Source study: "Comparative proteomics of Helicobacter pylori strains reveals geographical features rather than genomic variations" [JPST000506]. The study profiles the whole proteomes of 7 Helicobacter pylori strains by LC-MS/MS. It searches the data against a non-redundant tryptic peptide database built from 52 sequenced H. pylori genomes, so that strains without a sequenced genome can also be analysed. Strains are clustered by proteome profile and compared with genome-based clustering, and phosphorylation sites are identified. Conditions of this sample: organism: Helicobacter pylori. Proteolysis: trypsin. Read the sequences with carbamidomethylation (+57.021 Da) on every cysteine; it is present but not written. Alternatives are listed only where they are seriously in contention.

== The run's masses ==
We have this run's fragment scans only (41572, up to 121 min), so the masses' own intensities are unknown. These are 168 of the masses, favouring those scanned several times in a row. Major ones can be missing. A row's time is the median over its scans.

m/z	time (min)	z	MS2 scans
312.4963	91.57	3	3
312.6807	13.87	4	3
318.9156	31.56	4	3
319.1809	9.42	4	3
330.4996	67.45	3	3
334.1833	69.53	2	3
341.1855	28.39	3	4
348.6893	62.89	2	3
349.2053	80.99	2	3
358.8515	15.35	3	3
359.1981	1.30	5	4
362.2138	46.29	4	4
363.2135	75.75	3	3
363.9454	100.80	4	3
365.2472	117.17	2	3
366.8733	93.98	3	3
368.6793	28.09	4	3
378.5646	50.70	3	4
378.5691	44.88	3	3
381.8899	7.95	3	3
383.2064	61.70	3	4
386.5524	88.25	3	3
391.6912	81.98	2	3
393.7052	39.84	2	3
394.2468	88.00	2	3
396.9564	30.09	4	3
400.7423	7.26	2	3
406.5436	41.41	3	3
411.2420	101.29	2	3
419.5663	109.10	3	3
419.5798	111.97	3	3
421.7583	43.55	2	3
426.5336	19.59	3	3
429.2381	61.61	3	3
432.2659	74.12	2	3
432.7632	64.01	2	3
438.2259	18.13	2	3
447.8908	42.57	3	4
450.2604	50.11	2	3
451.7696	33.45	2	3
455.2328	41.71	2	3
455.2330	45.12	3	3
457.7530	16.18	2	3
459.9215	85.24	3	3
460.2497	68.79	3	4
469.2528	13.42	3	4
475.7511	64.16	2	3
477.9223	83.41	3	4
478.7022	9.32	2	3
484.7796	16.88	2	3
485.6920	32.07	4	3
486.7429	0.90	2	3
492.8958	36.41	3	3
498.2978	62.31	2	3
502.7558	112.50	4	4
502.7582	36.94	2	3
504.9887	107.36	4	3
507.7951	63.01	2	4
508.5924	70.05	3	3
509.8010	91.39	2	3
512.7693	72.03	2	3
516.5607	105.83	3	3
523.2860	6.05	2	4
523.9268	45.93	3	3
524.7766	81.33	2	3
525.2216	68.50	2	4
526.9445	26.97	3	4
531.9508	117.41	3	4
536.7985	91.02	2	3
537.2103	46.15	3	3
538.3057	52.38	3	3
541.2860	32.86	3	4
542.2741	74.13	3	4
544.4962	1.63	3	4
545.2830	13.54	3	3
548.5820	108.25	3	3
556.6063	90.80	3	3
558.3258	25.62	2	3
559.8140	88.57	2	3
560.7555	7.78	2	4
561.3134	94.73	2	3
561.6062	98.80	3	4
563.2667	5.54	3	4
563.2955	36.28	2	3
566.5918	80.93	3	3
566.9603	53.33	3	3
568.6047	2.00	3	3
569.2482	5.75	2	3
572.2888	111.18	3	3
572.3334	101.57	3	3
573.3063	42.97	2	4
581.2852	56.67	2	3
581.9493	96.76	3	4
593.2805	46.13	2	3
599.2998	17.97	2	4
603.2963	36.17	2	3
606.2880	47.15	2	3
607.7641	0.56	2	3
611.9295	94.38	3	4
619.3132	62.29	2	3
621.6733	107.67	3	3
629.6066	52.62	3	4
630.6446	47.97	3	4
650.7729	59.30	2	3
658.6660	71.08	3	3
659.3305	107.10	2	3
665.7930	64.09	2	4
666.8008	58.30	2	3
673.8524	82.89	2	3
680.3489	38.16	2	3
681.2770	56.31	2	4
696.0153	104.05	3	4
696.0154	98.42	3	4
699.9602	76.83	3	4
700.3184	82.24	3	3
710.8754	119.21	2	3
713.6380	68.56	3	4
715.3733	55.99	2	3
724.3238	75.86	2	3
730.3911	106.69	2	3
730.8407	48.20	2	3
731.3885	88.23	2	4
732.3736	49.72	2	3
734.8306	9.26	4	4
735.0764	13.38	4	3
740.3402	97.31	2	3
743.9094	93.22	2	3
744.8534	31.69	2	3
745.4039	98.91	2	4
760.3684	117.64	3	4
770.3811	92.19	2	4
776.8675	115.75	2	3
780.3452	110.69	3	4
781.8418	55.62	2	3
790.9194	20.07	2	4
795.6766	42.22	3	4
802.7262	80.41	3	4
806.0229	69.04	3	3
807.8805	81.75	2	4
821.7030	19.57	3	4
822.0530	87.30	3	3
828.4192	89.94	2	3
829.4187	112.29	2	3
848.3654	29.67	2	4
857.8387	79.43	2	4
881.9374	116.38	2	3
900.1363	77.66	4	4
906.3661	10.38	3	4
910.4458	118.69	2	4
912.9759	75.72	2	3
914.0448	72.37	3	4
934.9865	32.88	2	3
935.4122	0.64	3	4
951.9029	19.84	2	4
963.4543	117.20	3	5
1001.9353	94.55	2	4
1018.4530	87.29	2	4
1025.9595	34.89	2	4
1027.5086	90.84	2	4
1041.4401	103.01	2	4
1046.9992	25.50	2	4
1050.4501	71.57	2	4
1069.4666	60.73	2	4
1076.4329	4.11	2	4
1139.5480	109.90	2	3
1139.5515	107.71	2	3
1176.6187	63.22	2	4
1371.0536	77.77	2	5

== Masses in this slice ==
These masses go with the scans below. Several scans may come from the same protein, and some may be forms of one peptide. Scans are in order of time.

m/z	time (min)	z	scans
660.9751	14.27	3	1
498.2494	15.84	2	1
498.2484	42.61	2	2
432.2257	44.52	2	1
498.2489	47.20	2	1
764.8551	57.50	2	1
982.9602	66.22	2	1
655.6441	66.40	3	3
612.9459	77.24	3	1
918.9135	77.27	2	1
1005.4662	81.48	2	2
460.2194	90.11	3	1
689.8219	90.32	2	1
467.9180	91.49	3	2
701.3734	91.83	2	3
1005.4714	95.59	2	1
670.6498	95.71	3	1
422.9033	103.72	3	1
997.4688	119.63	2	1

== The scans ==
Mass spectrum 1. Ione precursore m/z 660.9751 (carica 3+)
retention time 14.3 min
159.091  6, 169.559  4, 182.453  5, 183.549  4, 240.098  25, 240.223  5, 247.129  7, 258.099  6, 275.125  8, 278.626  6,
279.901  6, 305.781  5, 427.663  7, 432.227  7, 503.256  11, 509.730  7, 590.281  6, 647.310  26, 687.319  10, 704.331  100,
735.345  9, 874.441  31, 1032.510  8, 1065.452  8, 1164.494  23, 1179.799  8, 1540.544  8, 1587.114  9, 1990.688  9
Annotated peaks: 432.227 = y4; 503.256 = y5; 590.281 = y6; 647.310 = y7; 704.331 = y8; 874.441 = y10; 1032.510 = y12; 1164.494 = b10; 687.319 = y8-NH3; 159.091 = immonium W
ID: KWTEM[Oxidation]EQSAGLGGSAGNNK (0.90)
Source protein: Chemotaxis protein CheV1 (cheV1, O24864)

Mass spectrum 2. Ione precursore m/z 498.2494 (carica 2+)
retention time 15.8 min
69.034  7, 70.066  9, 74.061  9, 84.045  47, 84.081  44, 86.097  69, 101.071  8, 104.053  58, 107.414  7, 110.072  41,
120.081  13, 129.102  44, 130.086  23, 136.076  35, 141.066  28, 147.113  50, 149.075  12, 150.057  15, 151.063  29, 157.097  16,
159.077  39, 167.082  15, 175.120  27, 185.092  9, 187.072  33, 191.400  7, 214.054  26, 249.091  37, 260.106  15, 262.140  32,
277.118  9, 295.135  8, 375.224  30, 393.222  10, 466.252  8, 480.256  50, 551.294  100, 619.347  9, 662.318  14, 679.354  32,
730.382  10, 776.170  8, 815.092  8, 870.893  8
Annotated peaks: 147.113 = y1; 262.140 = y2; 375.224 = y3; 619.347 = y5; 249.091 = b2; 129.102 = y1-H2O; 130.086 = y1-NH3; 730.382 = y6-NH3; 185.092 = b2-CH4SO; 74.061 = a1; 466.252 = precursor-CH4SO++; 84.045 = immonium Q-NH3; 84.081 = immonium K-NH3; 86.097 = immonium L/I; 101.071 = immonium Q; 104.053 = immonium M
ID: TM[Oxidation]QMILDK (0.99)
Source protein: Chemotaxis protein CheV1 (cheV1, O24864)

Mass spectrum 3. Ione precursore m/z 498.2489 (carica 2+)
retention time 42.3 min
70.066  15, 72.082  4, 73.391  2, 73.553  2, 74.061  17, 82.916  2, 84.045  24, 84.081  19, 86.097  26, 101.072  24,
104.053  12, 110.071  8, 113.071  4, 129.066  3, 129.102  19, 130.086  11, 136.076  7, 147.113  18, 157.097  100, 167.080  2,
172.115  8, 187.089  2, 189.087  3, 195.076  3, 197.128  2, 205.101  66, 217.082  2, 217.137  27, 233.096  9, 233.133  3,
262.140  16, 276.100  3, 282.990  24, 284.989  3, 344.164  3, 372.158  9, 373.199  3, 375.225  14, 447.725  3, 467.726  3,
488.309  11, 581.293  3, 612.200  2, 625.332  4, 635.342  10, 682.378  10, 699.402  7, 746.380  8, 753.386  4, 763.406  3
Same precursor as scan 2, but 27 min later. A modification may sit on another residue here, which would move the fragments between the two sites. Recurring here: that scan's y1, y2 and y3.
Annotated peaks: 147.113 = y1; 262.140 = y2; 375.225 = y3; 488.309 = y4; 635.342 = y5; 763.406 = y6; 447.725 = y7++; 233.096 = b2; 129.102 = y1-H2O; 130.086 = y1-NH3; 699.402 = y6-CH4SO; 746.380 = y6-NH3; 373.199 = y6-H2O++; 74.061 = a1; 205.101 = a2; 84.045 = immonium Q-NH3; 84.081 = immonium K-NH3; 86.097 = immonium L/I; 101.072 = immonium Q; 104.053 = immonium M
ID: TMQM[Oxidation]ILDK (0.99)
Source protein: Chemotaxis protein CheV1 (cheV1, O24864)

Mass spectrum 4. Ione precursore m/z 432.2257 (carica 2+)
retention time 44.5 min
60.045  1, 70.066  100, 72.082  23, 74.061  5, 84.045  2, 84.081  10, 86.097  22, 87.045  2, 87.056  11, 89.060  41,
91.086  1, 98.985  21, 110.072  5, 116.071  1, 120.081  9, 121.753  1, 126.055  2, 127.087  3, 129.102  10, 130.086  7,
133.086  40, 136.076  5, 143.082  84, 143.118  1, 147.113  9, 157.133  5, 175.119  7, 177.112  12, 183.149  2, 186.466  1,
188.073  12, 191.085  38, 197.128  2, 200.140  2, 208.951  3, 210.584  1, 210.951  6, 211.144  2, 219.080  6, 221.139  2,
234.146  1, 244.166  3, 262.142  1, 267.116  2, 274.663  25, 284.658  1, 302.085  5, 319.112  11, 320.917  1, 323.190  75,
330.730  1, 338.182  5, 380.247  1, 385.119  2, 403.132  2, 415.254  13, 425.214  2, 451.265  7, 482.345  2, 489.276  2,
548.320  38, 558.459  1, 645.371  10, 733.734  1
Annotated peaks: 175.119 = y1; 338.182 = y2; 451.265 = y3; 548.320 = y4; 274.663 = y4++; 645.371 = y5; 323.190 = y5++; 219.080 = b2; 60.045 = a1; 191.085 = a2; 183.149 = internal PI-CO; 211.144 = internal PI; 70.066 = immonium P; 86.097 = immonium L/I; 136.076 = immonium Y
ID: SMPPIYR (0.95)
Source protein: tRNA 2-thiocytidine(32) synthetase TtcA (F7218_05600, A0A0L0Q1R1)

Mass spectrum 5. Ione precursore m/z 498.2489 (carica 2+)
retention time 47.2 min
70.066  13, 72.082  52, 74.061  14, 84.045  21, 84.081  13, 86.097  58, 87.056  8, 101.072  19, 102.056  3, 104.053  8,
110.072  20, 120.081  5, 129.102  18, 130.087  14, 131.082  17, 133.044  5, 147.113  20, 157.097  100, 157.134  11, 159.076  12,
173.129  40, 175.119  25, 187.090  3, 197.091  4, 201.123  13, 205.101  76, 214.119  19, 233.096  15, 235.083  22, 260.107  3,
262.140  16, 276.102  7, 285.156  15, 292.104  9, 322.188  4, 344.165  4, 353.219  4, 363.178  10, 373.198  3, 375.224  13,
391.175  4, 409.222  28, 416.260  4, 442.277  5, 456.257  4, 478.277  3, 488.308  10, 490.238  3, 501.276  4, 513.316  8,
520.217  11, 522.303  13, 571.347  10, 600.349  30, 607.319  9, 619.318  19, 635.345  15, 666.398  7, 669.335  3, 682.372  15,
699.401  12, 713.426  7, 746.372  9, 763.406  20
The same precursor as scan 3, but 5 min later. The peaks in common include scan 3's b2, y1, y2, y3, y4, y5 and y6.
Annotated peaks: 147.113 = y1; 262.140 = y2; 375.224 = y3; 488.308 = y4; 635.345 = y5; 763.406 = y6; 233.096 = b2; 129.102 = y1-H2O; 130.087 = y1-NH3; 571.347 = y5-CH4SO; 699.401 = y6-CH4SO; 746.372 = y6-NH3; 373.198 = y6-H2O++; 74.061 = a1; 205.101 = a2; 84.045 = immonium Q-NH3; 84.081 = immonium K-NH3; 86.097 = immonium L/I; 101.072 = immonium Q; 104.053 = immonium M
ID: TMQM[Oxidation]ILDK (0.99)
Source protein: Chemotaxis protein CheV1 (cheV1, O24864)

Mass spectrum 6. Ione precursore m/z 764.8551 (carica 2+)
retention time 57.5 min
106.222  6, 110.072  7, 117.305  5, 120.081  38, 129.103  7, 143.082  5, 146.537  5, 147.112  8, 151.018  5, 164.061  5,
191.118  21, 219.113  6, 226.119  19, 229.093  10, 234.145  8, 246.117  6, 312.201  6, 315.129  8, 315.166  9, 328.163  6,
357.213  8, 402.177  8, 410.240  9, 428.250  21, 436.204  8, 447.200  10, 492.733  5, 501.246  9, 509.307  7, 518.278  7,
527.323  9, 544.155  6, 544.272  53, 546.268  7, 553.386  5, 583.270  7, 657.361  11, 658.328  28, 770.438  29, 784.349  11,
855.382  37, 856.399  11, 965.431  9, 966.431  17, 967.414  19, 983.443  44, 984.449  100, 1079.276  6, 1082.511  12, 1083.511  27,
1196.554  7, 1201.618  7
Annotated peaks: 147.112 = y1; 234.145 = y2; 436.204 = y4; 583.270 = y5; 784.349 = y7; 855.382 = y8; 983.443 = y9; 1082.511 = y10; 1196.554 = y11; 219.113 = b2; 447.200 = b4; 546.268 = b5; 129.103 = y1-H2O; 965.431 = y9-H2O; 191.118 = a2; 328.163 = internal NNV; 120.081 = immonium F
ID: AFNNVQANSFSDSK (0.99)
Source protein: tRNA 2-thiocytidine(32) synthetase TtcA (F7218_05600, A0A0L0Q1R1)

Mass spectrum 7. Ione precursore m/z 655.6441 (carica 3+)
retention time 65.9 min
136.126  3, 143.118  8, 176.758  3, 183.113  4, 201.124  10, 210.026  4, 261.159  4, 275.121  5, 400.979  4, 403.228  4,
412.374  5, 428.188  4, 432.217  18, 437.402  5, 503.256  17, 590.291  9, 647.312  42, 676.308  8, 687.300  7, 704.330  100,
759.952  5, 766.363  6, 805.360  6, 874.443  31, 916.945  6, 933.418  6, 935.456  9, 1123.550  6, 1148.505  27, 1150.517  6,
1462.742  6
Against scan 1, this peptide measures about 15.99 Da lighter. The peaks in common include that scan's y4, y5, y6, y7, y8 and y10. Moved by the same mass: that scan's b10 to 1148.505.
Annotated peaks: 261.159 = y2; 432.217 = y4; 503.256 = y5; 590.291 = y6; 647.312 = y7; 704.330 = y8; 874.443 = y10; 676.308 = b5; 805.360 = b6; 933.418 = b7; 1148.505 = b10; 687.300 = y8-NH3
ID: KWTEMEQSAGLGGSAGNNK (0.99)
Source protein: Chemotaxis protein CheV1 (cheV1, O24864)

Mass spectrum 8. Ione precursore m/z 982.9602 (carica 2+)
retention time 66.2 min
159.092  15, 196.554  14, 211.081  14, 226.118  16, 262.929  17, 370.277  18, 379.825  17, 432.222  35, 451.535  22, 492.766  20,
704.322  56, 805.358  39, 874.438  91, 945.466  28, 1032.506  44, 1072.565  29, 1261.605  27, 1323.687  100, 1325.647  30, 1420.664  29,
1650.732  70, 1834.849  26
The same neutral mass as scan 7, at another charge and at about the same time. The peaks in common include that scan's b6, y4, y8 and y10.
Annotated peaks: 432.222 = y4; 704.322 = y8; 874.438 = y10; 945.466 = y11; 1032.506 = y12; 1420.664 = y15; 1650.732 = y17; 805.358 = b6; 1261.605 = b11; 159.092 = immonium W
ID: KWTEMEQSAGLGGSAGNNK (0.90)
Source protein: Chemotaxis protein CheV1 (cheV1, O24864)

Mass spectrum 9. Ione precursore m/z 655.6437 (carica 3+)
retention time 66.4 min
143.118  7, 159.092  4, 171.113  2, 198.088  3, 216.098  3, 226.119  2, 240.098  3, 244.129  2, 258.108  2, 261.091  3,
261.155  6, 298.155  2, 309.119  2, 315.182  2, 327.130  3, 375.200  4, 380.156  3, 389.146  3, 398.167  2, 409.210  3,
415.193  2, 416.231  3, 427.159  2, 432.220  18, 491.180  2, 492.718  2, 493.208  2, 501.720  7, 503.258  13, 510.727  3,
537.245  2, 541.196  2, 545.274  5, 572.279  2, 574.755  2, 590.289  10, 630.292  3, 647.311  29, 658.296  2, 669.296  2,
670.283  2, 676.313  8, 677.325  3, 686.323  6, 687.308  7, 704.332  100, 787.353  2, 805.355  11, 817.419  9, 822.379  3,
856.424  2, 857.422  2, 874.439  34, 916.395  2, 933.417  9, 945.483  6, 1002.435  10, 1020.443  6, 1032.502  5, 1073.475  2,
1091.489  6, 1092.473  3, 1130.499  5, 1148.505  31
The same precursor as scan 7. Recurring here: that scan's b10, y2, y4, y5, y6, y7, y8 and y10.
Annotated peaks: 261.155 = y2; 375.200 = y3; 432.220 = y4; 503.258 = y5; 590.289 = y6; 647.311 = y7; 704.332 = y8; 817.419 = y9; 409.210 = y9++; 874.439 = y10; 945.483 = y11; 1032.502 = y12; 315.182 = b2; 416.231 = b3; 545.274 = b4; 676.313 = b5; 805.355 = b6; 933.417 = b7; 1020.443 = b8; 510.727 = b8++; 1091.489 = b9; 1148.505 = b10; 574.755 = b10++; 244.129 = y2-NH3; 415.193 = y4-NH3; 572.279 = y6-H2O; 630.292 = y7-NH3; 686.323 = y8-H2O; 687.308 = y8-NH3; 856.424 = y10-H2O; 857.422 = y10-NH3; 298.155 = b2-NH3; 658.296 = b5-H2O; 787.353 = b6-H2O; 916.395 = b7-NH3; 1002.435 = b8-H2O; 501.720 = b8-H2O++; 1073.475 = b9-H2O; 537.245 = b9-H2O++; 1130.499 = b10-H2O; 143.118 = internal GL-CO; 171.113 = internal GL; 198.088 = internal QS-H2O; 216.098 = internal QS; 240.098 = internal EQ-H2O; 258.108 = internal EQ; 261.091 = internal EM; 389.146 = internal MEQ; 491.180 = internal TEME; 159.092 = immonium W
ID: KWTEMEQSAGLGGSAGNNK (0.99)
Source protein: Chemotaxis protein CheV1 (cheV1, O24864)

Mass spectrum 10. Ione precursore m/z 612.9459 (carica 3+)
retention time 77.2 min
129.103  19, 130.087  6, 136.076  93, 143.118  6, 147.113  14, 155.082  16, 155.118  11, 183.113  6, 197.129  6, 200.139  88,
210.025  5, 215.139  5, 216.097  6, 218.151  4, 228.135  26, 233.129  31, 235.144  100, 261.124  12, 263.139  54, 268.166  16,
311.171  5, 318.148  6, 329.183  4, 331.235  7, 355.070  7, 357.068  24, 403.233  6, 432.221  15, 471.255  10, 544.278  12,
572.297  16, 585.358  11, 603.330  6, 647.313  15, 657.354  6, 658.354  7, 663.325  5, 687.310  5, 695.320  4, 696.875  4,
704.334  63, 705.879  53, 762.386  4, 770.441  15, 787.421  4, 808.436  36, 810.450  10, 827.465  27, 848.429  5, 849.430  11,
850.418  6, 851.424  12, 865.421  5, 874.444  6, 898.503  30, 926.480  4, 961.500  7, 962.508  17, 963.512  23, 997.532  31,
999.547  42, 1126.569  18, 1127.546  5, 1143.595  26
Relative to scan 8, the neutral mass is about 128.09 Da lighter. Shared peaks include scan 8's y4, y8 and y10.
Annotated peaks: 147.113 = y1; 432.221 = y4; 647.313 = y7; 704.334 = y8; 874.444 = y10; 129.103 = y1-H2O; 130.087 = y1-NH3; 687.310 = y8-NH3
ID: WTEMEQSAGLGGSAGNNK (0.90)
Source protein: Chemotaxis protein CheV1 (cheV1, O24864)
Another precursor seems to contribute: NITAGANPIEVK (2+, m/z 613.84): 228.135 = b2; 329.183 = b3; 770.441 = y7; 827.465 = y8; 898.503 = y9; 999.547 = y10

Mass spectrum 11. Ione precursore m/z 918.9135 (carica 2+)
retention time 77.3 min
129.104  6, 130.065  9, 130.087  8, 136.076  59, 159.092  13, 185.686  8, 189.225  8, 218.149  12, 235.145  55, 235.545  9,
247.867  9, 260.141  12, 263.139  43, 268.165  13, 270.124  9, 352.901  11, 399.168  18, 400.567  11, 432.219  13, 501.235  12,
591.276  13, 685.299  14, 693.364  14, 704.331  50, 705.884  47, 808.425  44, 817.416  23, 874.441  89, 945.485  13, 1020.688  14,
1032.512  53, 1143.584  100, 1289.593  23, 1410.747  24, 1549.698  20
Same neutral mass as scan 10, in a different charge state and at about the same time. Shared peaks include scan 10's y4, y8 and y10.
Annotated peaks: 432.219 = y4; 704.331 = y8; 817.416 = y9; 874.441 = y10; 945.485 = y11; 1032.512 = y12; 1289.593 = y14; 1549.698 = y16; 129.104 = y1-H2O; 130.087 = y1-NH3; 270.124 = b2-H2O; 399.168 = b3-H2O; 260.141 = a2; 159.092 = immonium W
ID: WTEMEQSAGLGGSAGNNK (0.90)
Source protein: Chemotaxis protein CheV1 (cheV1, O24864)

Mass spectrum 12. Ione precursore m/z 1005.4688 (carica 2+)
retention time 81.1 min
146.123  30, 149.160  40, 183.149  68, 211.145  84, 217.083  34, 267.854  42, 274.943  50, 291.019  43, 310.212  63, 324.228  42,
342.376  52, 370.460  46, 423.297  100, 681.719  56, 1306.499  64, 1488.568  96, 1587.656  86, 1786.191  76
Annotated peaks: 1488.568 = y14; 211.145 = b2; 324.228 = b3; 423.297 = b4; 183.149 = a2; 310.212 = internal PIV
ID: IPIVVNSSM[Oxidation]SGSSNEDMAR (0.45); else IPIVVNSSMSGSSNEDM[Oxidation]AR (0.15)
The fragments leave the site open.
Source protein: Chemotaxis protein CheV1 (cheV1, O24864), if the peptide is right

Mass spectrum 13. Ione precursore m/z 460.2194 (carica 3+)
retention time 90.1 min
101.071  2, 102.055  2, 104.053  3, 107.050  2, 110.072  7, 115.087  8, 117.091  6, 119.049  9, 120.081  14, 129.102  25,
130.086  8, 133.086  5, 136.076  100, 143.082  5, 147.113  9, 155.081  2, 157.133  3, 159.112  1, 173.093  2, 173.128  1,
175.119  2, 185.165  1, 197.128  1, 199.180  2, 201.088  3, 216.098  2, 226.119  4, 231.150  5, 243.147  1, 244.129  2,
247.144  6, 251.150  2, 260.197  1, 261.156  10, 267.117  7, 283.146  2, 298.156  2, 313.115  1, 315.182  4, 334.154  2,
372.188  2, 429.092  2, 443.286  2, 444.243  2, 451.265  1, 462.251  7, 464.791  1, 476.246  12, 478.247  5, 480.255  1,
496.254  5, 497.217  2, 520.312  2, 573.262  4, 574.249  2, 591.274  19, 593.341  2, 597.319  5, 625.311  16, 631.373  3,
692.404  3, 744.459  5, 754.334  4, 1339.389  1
Annotated peaks: 147.113 = y1; 261.156 = y2; 476.246 = y4; 591.274 = y5; 754.334 = y6; 315.182 = b2; 462.251 = b3; 625.311 = b4; 129.102 = y1-H2O; 130.086 = y1-NH3; 243.147 = y2-H2O; 244.129 = y2-NH3; 372.188 = y3-NH3; 573.262 = y5-H2O; 574.249 = y5-NH3; 298.156 = b2-NH3; 444.243 = b3-H2O; 597.319 = a4; 216.098 = internal SQ; 334.154 = internal WF; 497.217 = internal WFY; 101.071 = immonium Q; 120.081 = immonium F; 136.076 = immonium Y
ID: KWFYYDSQNK (0.99)
Source protein: Chemotaxis protein CheV1 (cheV1, O24864)

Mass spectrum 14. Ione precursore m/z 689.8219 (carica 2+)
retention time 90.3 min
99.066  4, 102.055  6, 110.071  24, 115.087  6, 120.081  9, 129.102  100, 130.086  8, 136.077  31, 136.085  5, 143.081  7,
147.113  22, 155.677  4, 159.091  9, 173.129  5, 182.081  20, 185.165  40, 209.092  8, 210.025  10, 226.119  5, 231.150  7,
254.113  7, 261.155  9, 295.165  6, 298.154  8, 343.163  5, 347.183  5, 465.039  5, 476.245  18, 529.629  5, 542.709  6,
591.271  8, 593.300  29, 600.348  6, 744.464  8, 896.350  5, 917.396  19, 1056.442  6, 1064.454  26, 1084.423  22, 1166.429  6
The same neutral mass as scan 13, in a different charge state and at about the same time. The peaks in common include scan 13's y1, y2, y4 and y5.
Annotated peaks: 147.113 = y1; 261.155 = y2; 476.245 = y4; 591.271 = y5; 917.396 = y7; 129.102 = y1-H2O; 130.086 = y1-NH3; 298.154 = b2-NH3; 120.081 = immonium F; 136.077 = immonium Y; 159.091 = immonium W
ID: KWFYYDSQNK (0.99)
Source protein: Chemotaxis protein CheV1 (cheV1, O24864)

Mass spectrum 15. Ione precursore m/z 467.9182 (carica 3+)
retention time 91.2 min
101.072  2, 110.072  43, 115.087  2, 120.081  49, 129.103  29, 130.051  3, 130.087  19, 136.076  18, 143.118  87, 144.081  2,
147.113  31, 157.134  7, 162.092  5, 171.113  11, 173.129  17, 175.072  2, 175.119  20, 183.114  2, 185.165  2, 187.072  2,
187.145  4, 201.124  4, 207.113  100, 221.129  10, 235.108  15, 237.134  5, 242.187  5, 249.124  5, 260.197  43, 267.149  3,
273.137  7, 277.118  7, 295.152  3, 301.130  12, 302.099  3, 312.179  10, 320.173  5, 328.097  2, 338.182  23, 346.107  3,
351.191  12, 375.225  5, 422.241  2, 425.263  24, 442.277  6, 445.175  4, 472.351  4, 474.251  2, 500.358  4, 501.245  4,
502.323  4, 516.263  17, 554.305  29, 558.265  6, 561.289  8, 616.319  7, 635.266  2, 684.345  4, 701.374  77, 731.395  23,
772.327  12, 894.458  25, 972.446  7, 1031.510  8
Annotated peaks: 147.113 = y1; 260.197 = y2; 375.225 = y3; 561.289 = y5; 731.395 = y7; 894.458 = y8; 1031.510 = y9; 516.263 = y9++; 616.319 = y11++; 171.113 = b2; 129.103 = y1-H2O; 130.087 = y1-NH3; 242.187 = y2-H2O; 143.118 = a2; 701.374 = precursor++; 302.099 = internal GED; 320.173 = internal TVH-H2O; 338.182 = internal TVH; 501.245 = internal TVHY; 110.072 = immonium H; 136.076 = immonium Y
ID: AVTVHYGLGEDLK (0.99)
Source protein: tRNA 2-thiocytidine(32) synthetase TtcA (F7218_05600, A0A0L0Q1R1)

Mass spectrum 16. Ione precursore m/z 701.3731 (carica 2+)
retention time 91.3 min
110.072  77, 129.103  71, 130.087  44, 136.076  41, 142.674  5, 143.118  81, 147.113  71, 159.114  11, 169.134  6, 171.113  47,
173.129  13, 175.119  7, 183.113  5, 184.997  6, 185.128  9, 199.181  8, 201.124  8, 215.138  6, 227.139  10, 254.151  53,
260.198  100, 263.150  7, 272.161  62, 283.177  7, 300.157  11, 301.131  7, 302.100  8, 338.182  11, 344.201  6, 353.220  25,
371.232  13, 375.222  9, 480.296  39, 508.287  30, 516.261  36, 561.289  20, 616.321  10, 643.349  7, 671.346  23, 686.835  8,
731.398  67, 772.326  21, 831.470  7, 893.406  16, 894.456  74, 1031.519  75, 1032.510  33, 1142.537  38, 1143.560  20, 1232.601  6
Same neutral mass as scan 15, in a different charge state and at about the same time. Shared peaks include that scan's y2, y3, y5, y7, y8, y9, y9++ and y11++.
Annotated peaks: 147.113 = y1; 260.198 = y2; 375.222 = y3; 561.289 = y5; 731.398 = y7; 894.456 = y8; 1031.519 = y9; 516.261 = y9++; 616.321 = y11++; 171.113 = b2; 272.161 = b3; 371.232 = b4; 508.287 = b5; 671.346 = b6; 1142.537 = b11; 129.103 = y1-H2O; 130.087 = y1-NH3; 254.151 = b3-H2O; 353.220 = b4-H2O; 143.118 = a2; 480.296 = a5; 173.129 = internal VT-CO; 183.113 = internal VT-H2O; 201.124 = internal VT; 300.157 = internal LGE; 301.131 = internal HY; 302.100 = internal GED; 338.182 = internal TVH; 110.072 = immonium H; 136.076 = immonium Y
ID: AVTVHYGLGEDLK (0.99)
Source protein: tRNA 2-thiocytidine(32) synthetase TtcA (F7218_05600, A0A0L0Q1R1)

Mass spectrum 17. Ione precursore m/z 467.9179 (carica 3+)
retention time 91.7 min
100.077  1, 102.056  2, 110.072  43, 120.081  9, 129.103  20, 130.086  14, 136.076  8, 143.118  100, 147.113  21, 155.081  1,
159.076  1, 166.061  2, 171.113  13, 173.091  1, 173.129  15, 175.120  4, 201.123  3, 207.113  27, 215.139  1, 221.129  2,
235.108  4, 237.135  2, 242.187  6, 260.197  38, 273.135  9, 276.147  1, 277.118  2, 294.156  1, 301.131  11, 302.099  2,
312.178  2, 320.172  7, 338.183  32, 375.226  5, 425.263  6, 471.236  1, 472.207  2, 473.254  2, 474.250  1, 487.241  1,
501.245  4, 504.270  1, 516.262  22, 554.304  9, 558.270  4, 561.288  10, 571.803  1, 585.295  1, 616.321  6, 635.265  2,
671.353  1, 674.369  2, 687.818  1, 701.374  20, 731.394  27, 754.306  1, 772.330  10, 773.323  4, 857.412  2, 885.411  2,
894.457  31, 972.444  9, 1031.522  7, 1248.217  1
The same neutral mass as scan 16, at another charge and at about the same time. Recurring here: scan 16's y2, y3, y5, y7, y8, y9, y9++ and y11++.
Annotated peaks: 147.113 = y1; 260.197 = y2; 375.226 = y3; 504.270 = y4; 561.288 = y5; 674.369 = y6; 731.394 = y7; 894.457 = y8; 1031.522 = y9; 516.262 = y9++; 616.321 = y11++; 171.113 = b2; 671.353 = b6; 129.103 = y1-H2O; 130.086 = y1-NH3; 242.187 = y2-H2O; 487.241 = y4-NH3; 143.118 = a2; 701.374 = precursor++; 173.129 = internal VT-CO; 201.123 = internal VT; 237.135 = internal VH; 273.135 = internal HY-CO; 301.131 = internal HY; 302.099 = internal GED; 320.172 = internal TVH-H2O; 338.183 = internal TVH; 471.236 = internal HYGL; 501.245 = internal TVHY; 102.056 = immonium E; 110.072 = immonium H; 136.076 = immonium Y
ID: AVTVHYGLGEDLK (0.99)
Source protein: tRNA 2-thiocytidine(32) synthetase TtcA (F7218_05600, A0A0L0Q1R1)

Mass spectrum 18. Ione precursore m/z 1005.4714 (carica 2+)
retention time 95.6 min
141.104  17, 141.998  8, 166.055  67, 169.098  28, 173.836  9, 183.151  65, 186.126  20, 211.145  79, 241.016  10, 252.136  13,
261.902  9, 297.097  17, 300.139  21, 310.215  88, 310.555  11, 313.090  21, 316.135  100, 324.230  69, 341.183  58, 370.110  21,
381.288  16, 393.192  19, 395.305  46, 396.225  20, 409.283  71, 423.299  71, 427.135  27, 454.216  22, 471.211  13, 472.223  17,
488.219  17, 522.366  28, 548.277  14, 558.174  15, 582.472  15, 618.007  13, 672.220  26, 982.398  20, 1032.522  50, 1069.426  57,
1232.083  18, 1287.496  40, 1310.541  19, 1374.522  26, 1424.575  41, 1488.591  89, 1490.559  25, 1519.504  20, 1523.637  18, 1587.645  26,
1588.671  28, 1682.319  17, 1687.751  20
Annotated peaks: 393.192 = y3; 982.398 = y9; 1069.426 = y10; 1287.496 = y12; 1374.522 = y13; 1488.591 = y14; 1587.645 = y15; 211.145 = b2; 324.230 = b3; 423.299 = b4; 522.366 = b5; 1310.541 = y13-CH4SO; 1424.575 = y14-CH4SO; 1523.637 = y15-CH4SO; 183.151 = a2; 395.305 = a4; 310.215 = internal PIV; 409.283 = internal PIVV
ID: IPIVVNSSMSGSSNEDM[Oxidation]AR (0.99)
Source protein: Chemotaxis protein CheV1 (cheV1, O24864)

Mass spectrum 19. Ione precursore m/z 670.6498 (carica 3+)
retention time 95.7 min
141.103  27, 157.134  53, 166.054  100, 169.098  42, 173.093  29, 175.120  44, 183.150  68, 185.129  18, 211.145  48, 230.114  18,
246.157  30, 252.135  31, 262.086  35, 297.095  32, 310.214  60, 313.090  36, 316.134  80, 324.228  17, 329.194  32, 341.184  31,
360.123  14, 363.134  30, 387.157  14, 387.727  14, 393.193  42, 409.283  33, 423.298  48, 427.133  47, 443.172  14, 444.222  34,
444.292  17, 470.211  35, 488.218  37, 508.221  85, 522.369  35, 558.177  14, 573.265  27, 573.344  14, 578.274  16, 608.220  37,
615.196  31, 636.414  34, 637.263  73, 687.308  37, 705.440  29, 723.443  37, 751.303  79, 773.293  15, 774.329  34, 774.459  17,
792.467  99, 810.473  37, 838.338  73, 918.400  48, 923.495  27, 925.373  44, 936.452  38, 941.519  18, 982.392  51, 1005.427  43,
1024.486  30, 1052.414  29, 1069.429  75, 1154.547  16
Same neutral mass as scan 18, in a different charge state and at about the same time. Recurring here: scan 18's b2, b3, b4, b5, y3, y9 and y10.
Annotated peaks: 175.120 = y1; 246.157 = y2; 393.193 = y3; 508.221 = y4; 637.263 = y5; 751.303 = y6; 838.338 = y7; 925.373 = y8; 982.392 = y9; 1069.429 = y10; 211.145 = b2; 324.228 = b3; 423.298 = b4; 522.369 = b5; 636.414 = b6; 723.443 = b7; 810.473 = b8; 941.519 = b9; 329.194 = y3-CH4SO; 444.222 = y4-CH4SO; 573.265 = y5-CH4SO; 687.308 = y6-CH4SO; 918.400 = y9-CH4SO; 1005.427 = y10-CH4SO; 1052.414 = y10-NH3; 705.440 = b7-H2O; 792.467 = b8-H2O; 923.495 = b9-H2O; 183.150 = a2; 310.214 = internal PIV; 363.134 = internal SMSG; 409.283 = internal PIVV
ID: IPIVVNSSMSGSSNEDM[Oxidation]AR (0.95)
Source protein: Chemotaxis protein CheV1 (cheV1, O24864)

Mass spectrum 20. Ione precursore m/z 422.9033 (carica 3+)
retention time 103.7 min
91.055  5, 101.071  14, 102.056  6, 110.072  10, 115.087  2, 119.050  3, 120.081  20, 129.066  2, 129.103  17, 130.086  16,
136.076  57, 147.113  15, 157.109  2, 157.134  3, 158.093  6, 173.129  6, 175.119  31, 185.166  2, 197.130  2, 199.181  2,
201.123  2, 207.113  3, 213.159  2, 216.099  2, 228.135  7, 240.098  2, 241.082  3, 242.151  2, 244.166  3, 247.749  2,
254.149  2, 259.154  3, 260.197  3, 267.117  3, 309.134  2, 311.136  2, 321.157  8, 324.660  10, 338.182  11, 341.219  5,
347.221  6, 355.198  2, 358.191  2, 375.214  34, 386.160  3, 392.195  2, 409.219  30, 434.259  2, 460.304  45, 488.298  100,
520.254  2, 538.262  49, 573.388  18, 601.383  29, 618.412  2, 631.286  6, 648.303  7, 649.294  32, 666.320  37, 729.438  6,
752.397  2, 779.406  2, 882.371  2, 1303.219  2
Annotated peaks: 175.119 = y1; 338.182 = y2; 409.219 = y3; 538.262 = y4; 666.320 = y5; 779.406 = y6; 375.214 = b3; 488.298 = b4; 601.383 = b5; 729.438 = b6; 157.109 = y1-H2O; 158.093 = y1-NH3; 321.157 = y2-NH3; 392.195 = y3-NH3; 520.254 = y4-H2O; 649.294 = y5-NH3; 324.660 = y5-H2O++; 358.191 = b3-NH3; 347.221 = a3; 460.304 = a4; 573.388 = a5; 242.151 = internal IQ; 101.071 = immonium Q; 102.056 = immonium E; 120.081 = immonium F; 136.076 = immonium Y
ID: RFAIIQEAYR (0.99)
Source protein: DnaJ domain protein (HPATCC43504_00458, A0AAD1DC73)

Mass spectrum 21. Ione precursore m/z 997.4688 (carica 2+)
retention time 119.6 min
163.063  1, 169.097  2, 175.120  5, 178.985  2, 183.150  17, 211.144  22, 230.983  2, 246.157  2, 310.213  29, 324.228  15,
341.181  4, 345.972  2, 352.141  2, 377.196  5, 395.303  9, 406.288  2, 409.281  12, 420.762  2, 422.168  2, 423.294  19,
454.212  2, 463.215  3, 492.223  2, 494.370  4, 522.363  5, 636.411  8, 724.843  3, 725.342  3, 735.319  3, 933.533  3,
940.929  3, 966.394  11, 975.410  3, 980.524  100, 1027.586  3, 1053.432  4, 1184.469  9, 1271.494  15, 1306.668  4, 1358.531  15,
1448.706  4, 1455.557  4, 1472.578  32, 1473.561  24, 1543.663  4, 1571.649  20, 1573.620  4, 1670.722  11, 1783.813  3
Against scan 19, the neutral mass is about 16.00 Da lighter. Shared peaks include that scan's b2, b3, b4, b5, b6, y1 and y2. Shifted by that mass: scan 19's y3 to 377.196, y4 to 492.223, y9 to 966.394, y10 to 1053.432.
Annotated peaks: 175.120 = y1; 246.157 = y2; 377.196 = y3; 492.223 = y4; 735.319 = y6; 966.394 = y9; 1053.432 = y10; 1184.469 = y11; 1271.494 = y12; 1358.531 = y13; 1472.578 = y14; 1571.649 = y15; 1670.722 = y16; 1783.813 = y17; 940.929 = y18++; 211.144 = b2; 324.228 = b3; 423.294 = b4; 522.363 = b5; 636.411 = b6; 1455.557 = y14-NH3; 183.150 = a2; 395.303 = a4; 494.370 = a5; 310.213 = internal PIV; 409.281 = internal PIVV
ID: IPIVVNSSMSGSSNEDMAR (0.99)
Source protein: Chemotaxis protein CheV1 (cheV1, O24864)

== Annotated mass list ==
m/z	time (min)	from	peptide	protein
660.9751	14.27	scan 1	KWTEM[Oxidation]EQSAGLGGSAGNNK	cheV1
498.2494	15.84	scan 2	TM[Oxidation]QMILDK	cheV1
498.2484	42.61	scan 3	TMQM[Oxidation]ILDK	cheV1
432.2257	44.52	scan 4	SMPPIYR	tRNA 2-thiocytidine(32) synthetase TtcA (A0A0L0Q1R1)
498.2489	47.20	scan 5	TMQM[Oxidation]ILDK	cheV1
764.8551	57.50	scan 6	AFNNVQANSFSDSK	tRNA 2-thiocytidine(32) synthetase TtcA (A0A0L0Q1R1)
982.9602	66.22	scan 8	KWTEMEQSAGLGGSAGNNK	cheV1
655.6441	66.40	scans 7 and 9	KWTEMEQSAGLGGSAGNNK	cheV1
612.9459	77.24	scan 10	WTEMEQSAGLGGSAGNNK	cheV1
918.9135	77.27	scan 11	WTEMEQSAGLGGSAGNNK	cheV1
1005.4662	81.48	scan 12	IPIVVNSSM[Oxidation]SGSSNEDMAR (only a guess)	cheV1, if the peptide is right
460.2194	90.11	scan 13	KWFYYDSQNK	cheV1
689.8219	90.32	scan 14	KWFYYDSQNK	cheV1
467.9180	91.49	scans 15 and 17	AVTVHYGLGEDLK	tRNA 2-thiocytidine(32) synthetase TtcA (A0A0L0Q1R1)
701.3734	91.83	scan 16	AVTVHYGLGEDLK	tRNA 2-thiocytidine(32) synthetase TtcA (A0A0L0Q1R1)
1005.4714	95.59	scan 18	IPIVVNSSMSGSSNEDM[Oxidation]AR	cheV1
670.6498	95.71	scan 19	IPIVVNSSMSGSSNEDM[Oxidation]AR	cheV1
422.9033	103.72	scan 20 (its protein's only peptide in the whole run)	RFAIIQEAYR	DnaJ domain protein (A0AAD1DC73) (rests on one peptide)
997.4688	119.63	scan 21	IPIVVNSSMSGSSNEDMAR	cheV1

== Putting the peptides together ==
- Scans 1, 2, 3, 5, 7, 8, 9, 10, 11, 13, 14, 18, 19 and 21: 5 peptides of Chemotaxis protein CheV1 (cheV1, O24864). These scans cover residues 80-89, 132-150, 211-218 and 276-294 of its 321 residues. Scan 12 may belong here too.
- Scans 4, 6, 15, 16 and 17: 3 peptides of tRNA 2-thiocytidine(32) synthetase TtcA (F7218_05600, A0A0L0Q1R1). These scans cover residues 61-73, 156-162 and 236-249 of its 253 residues.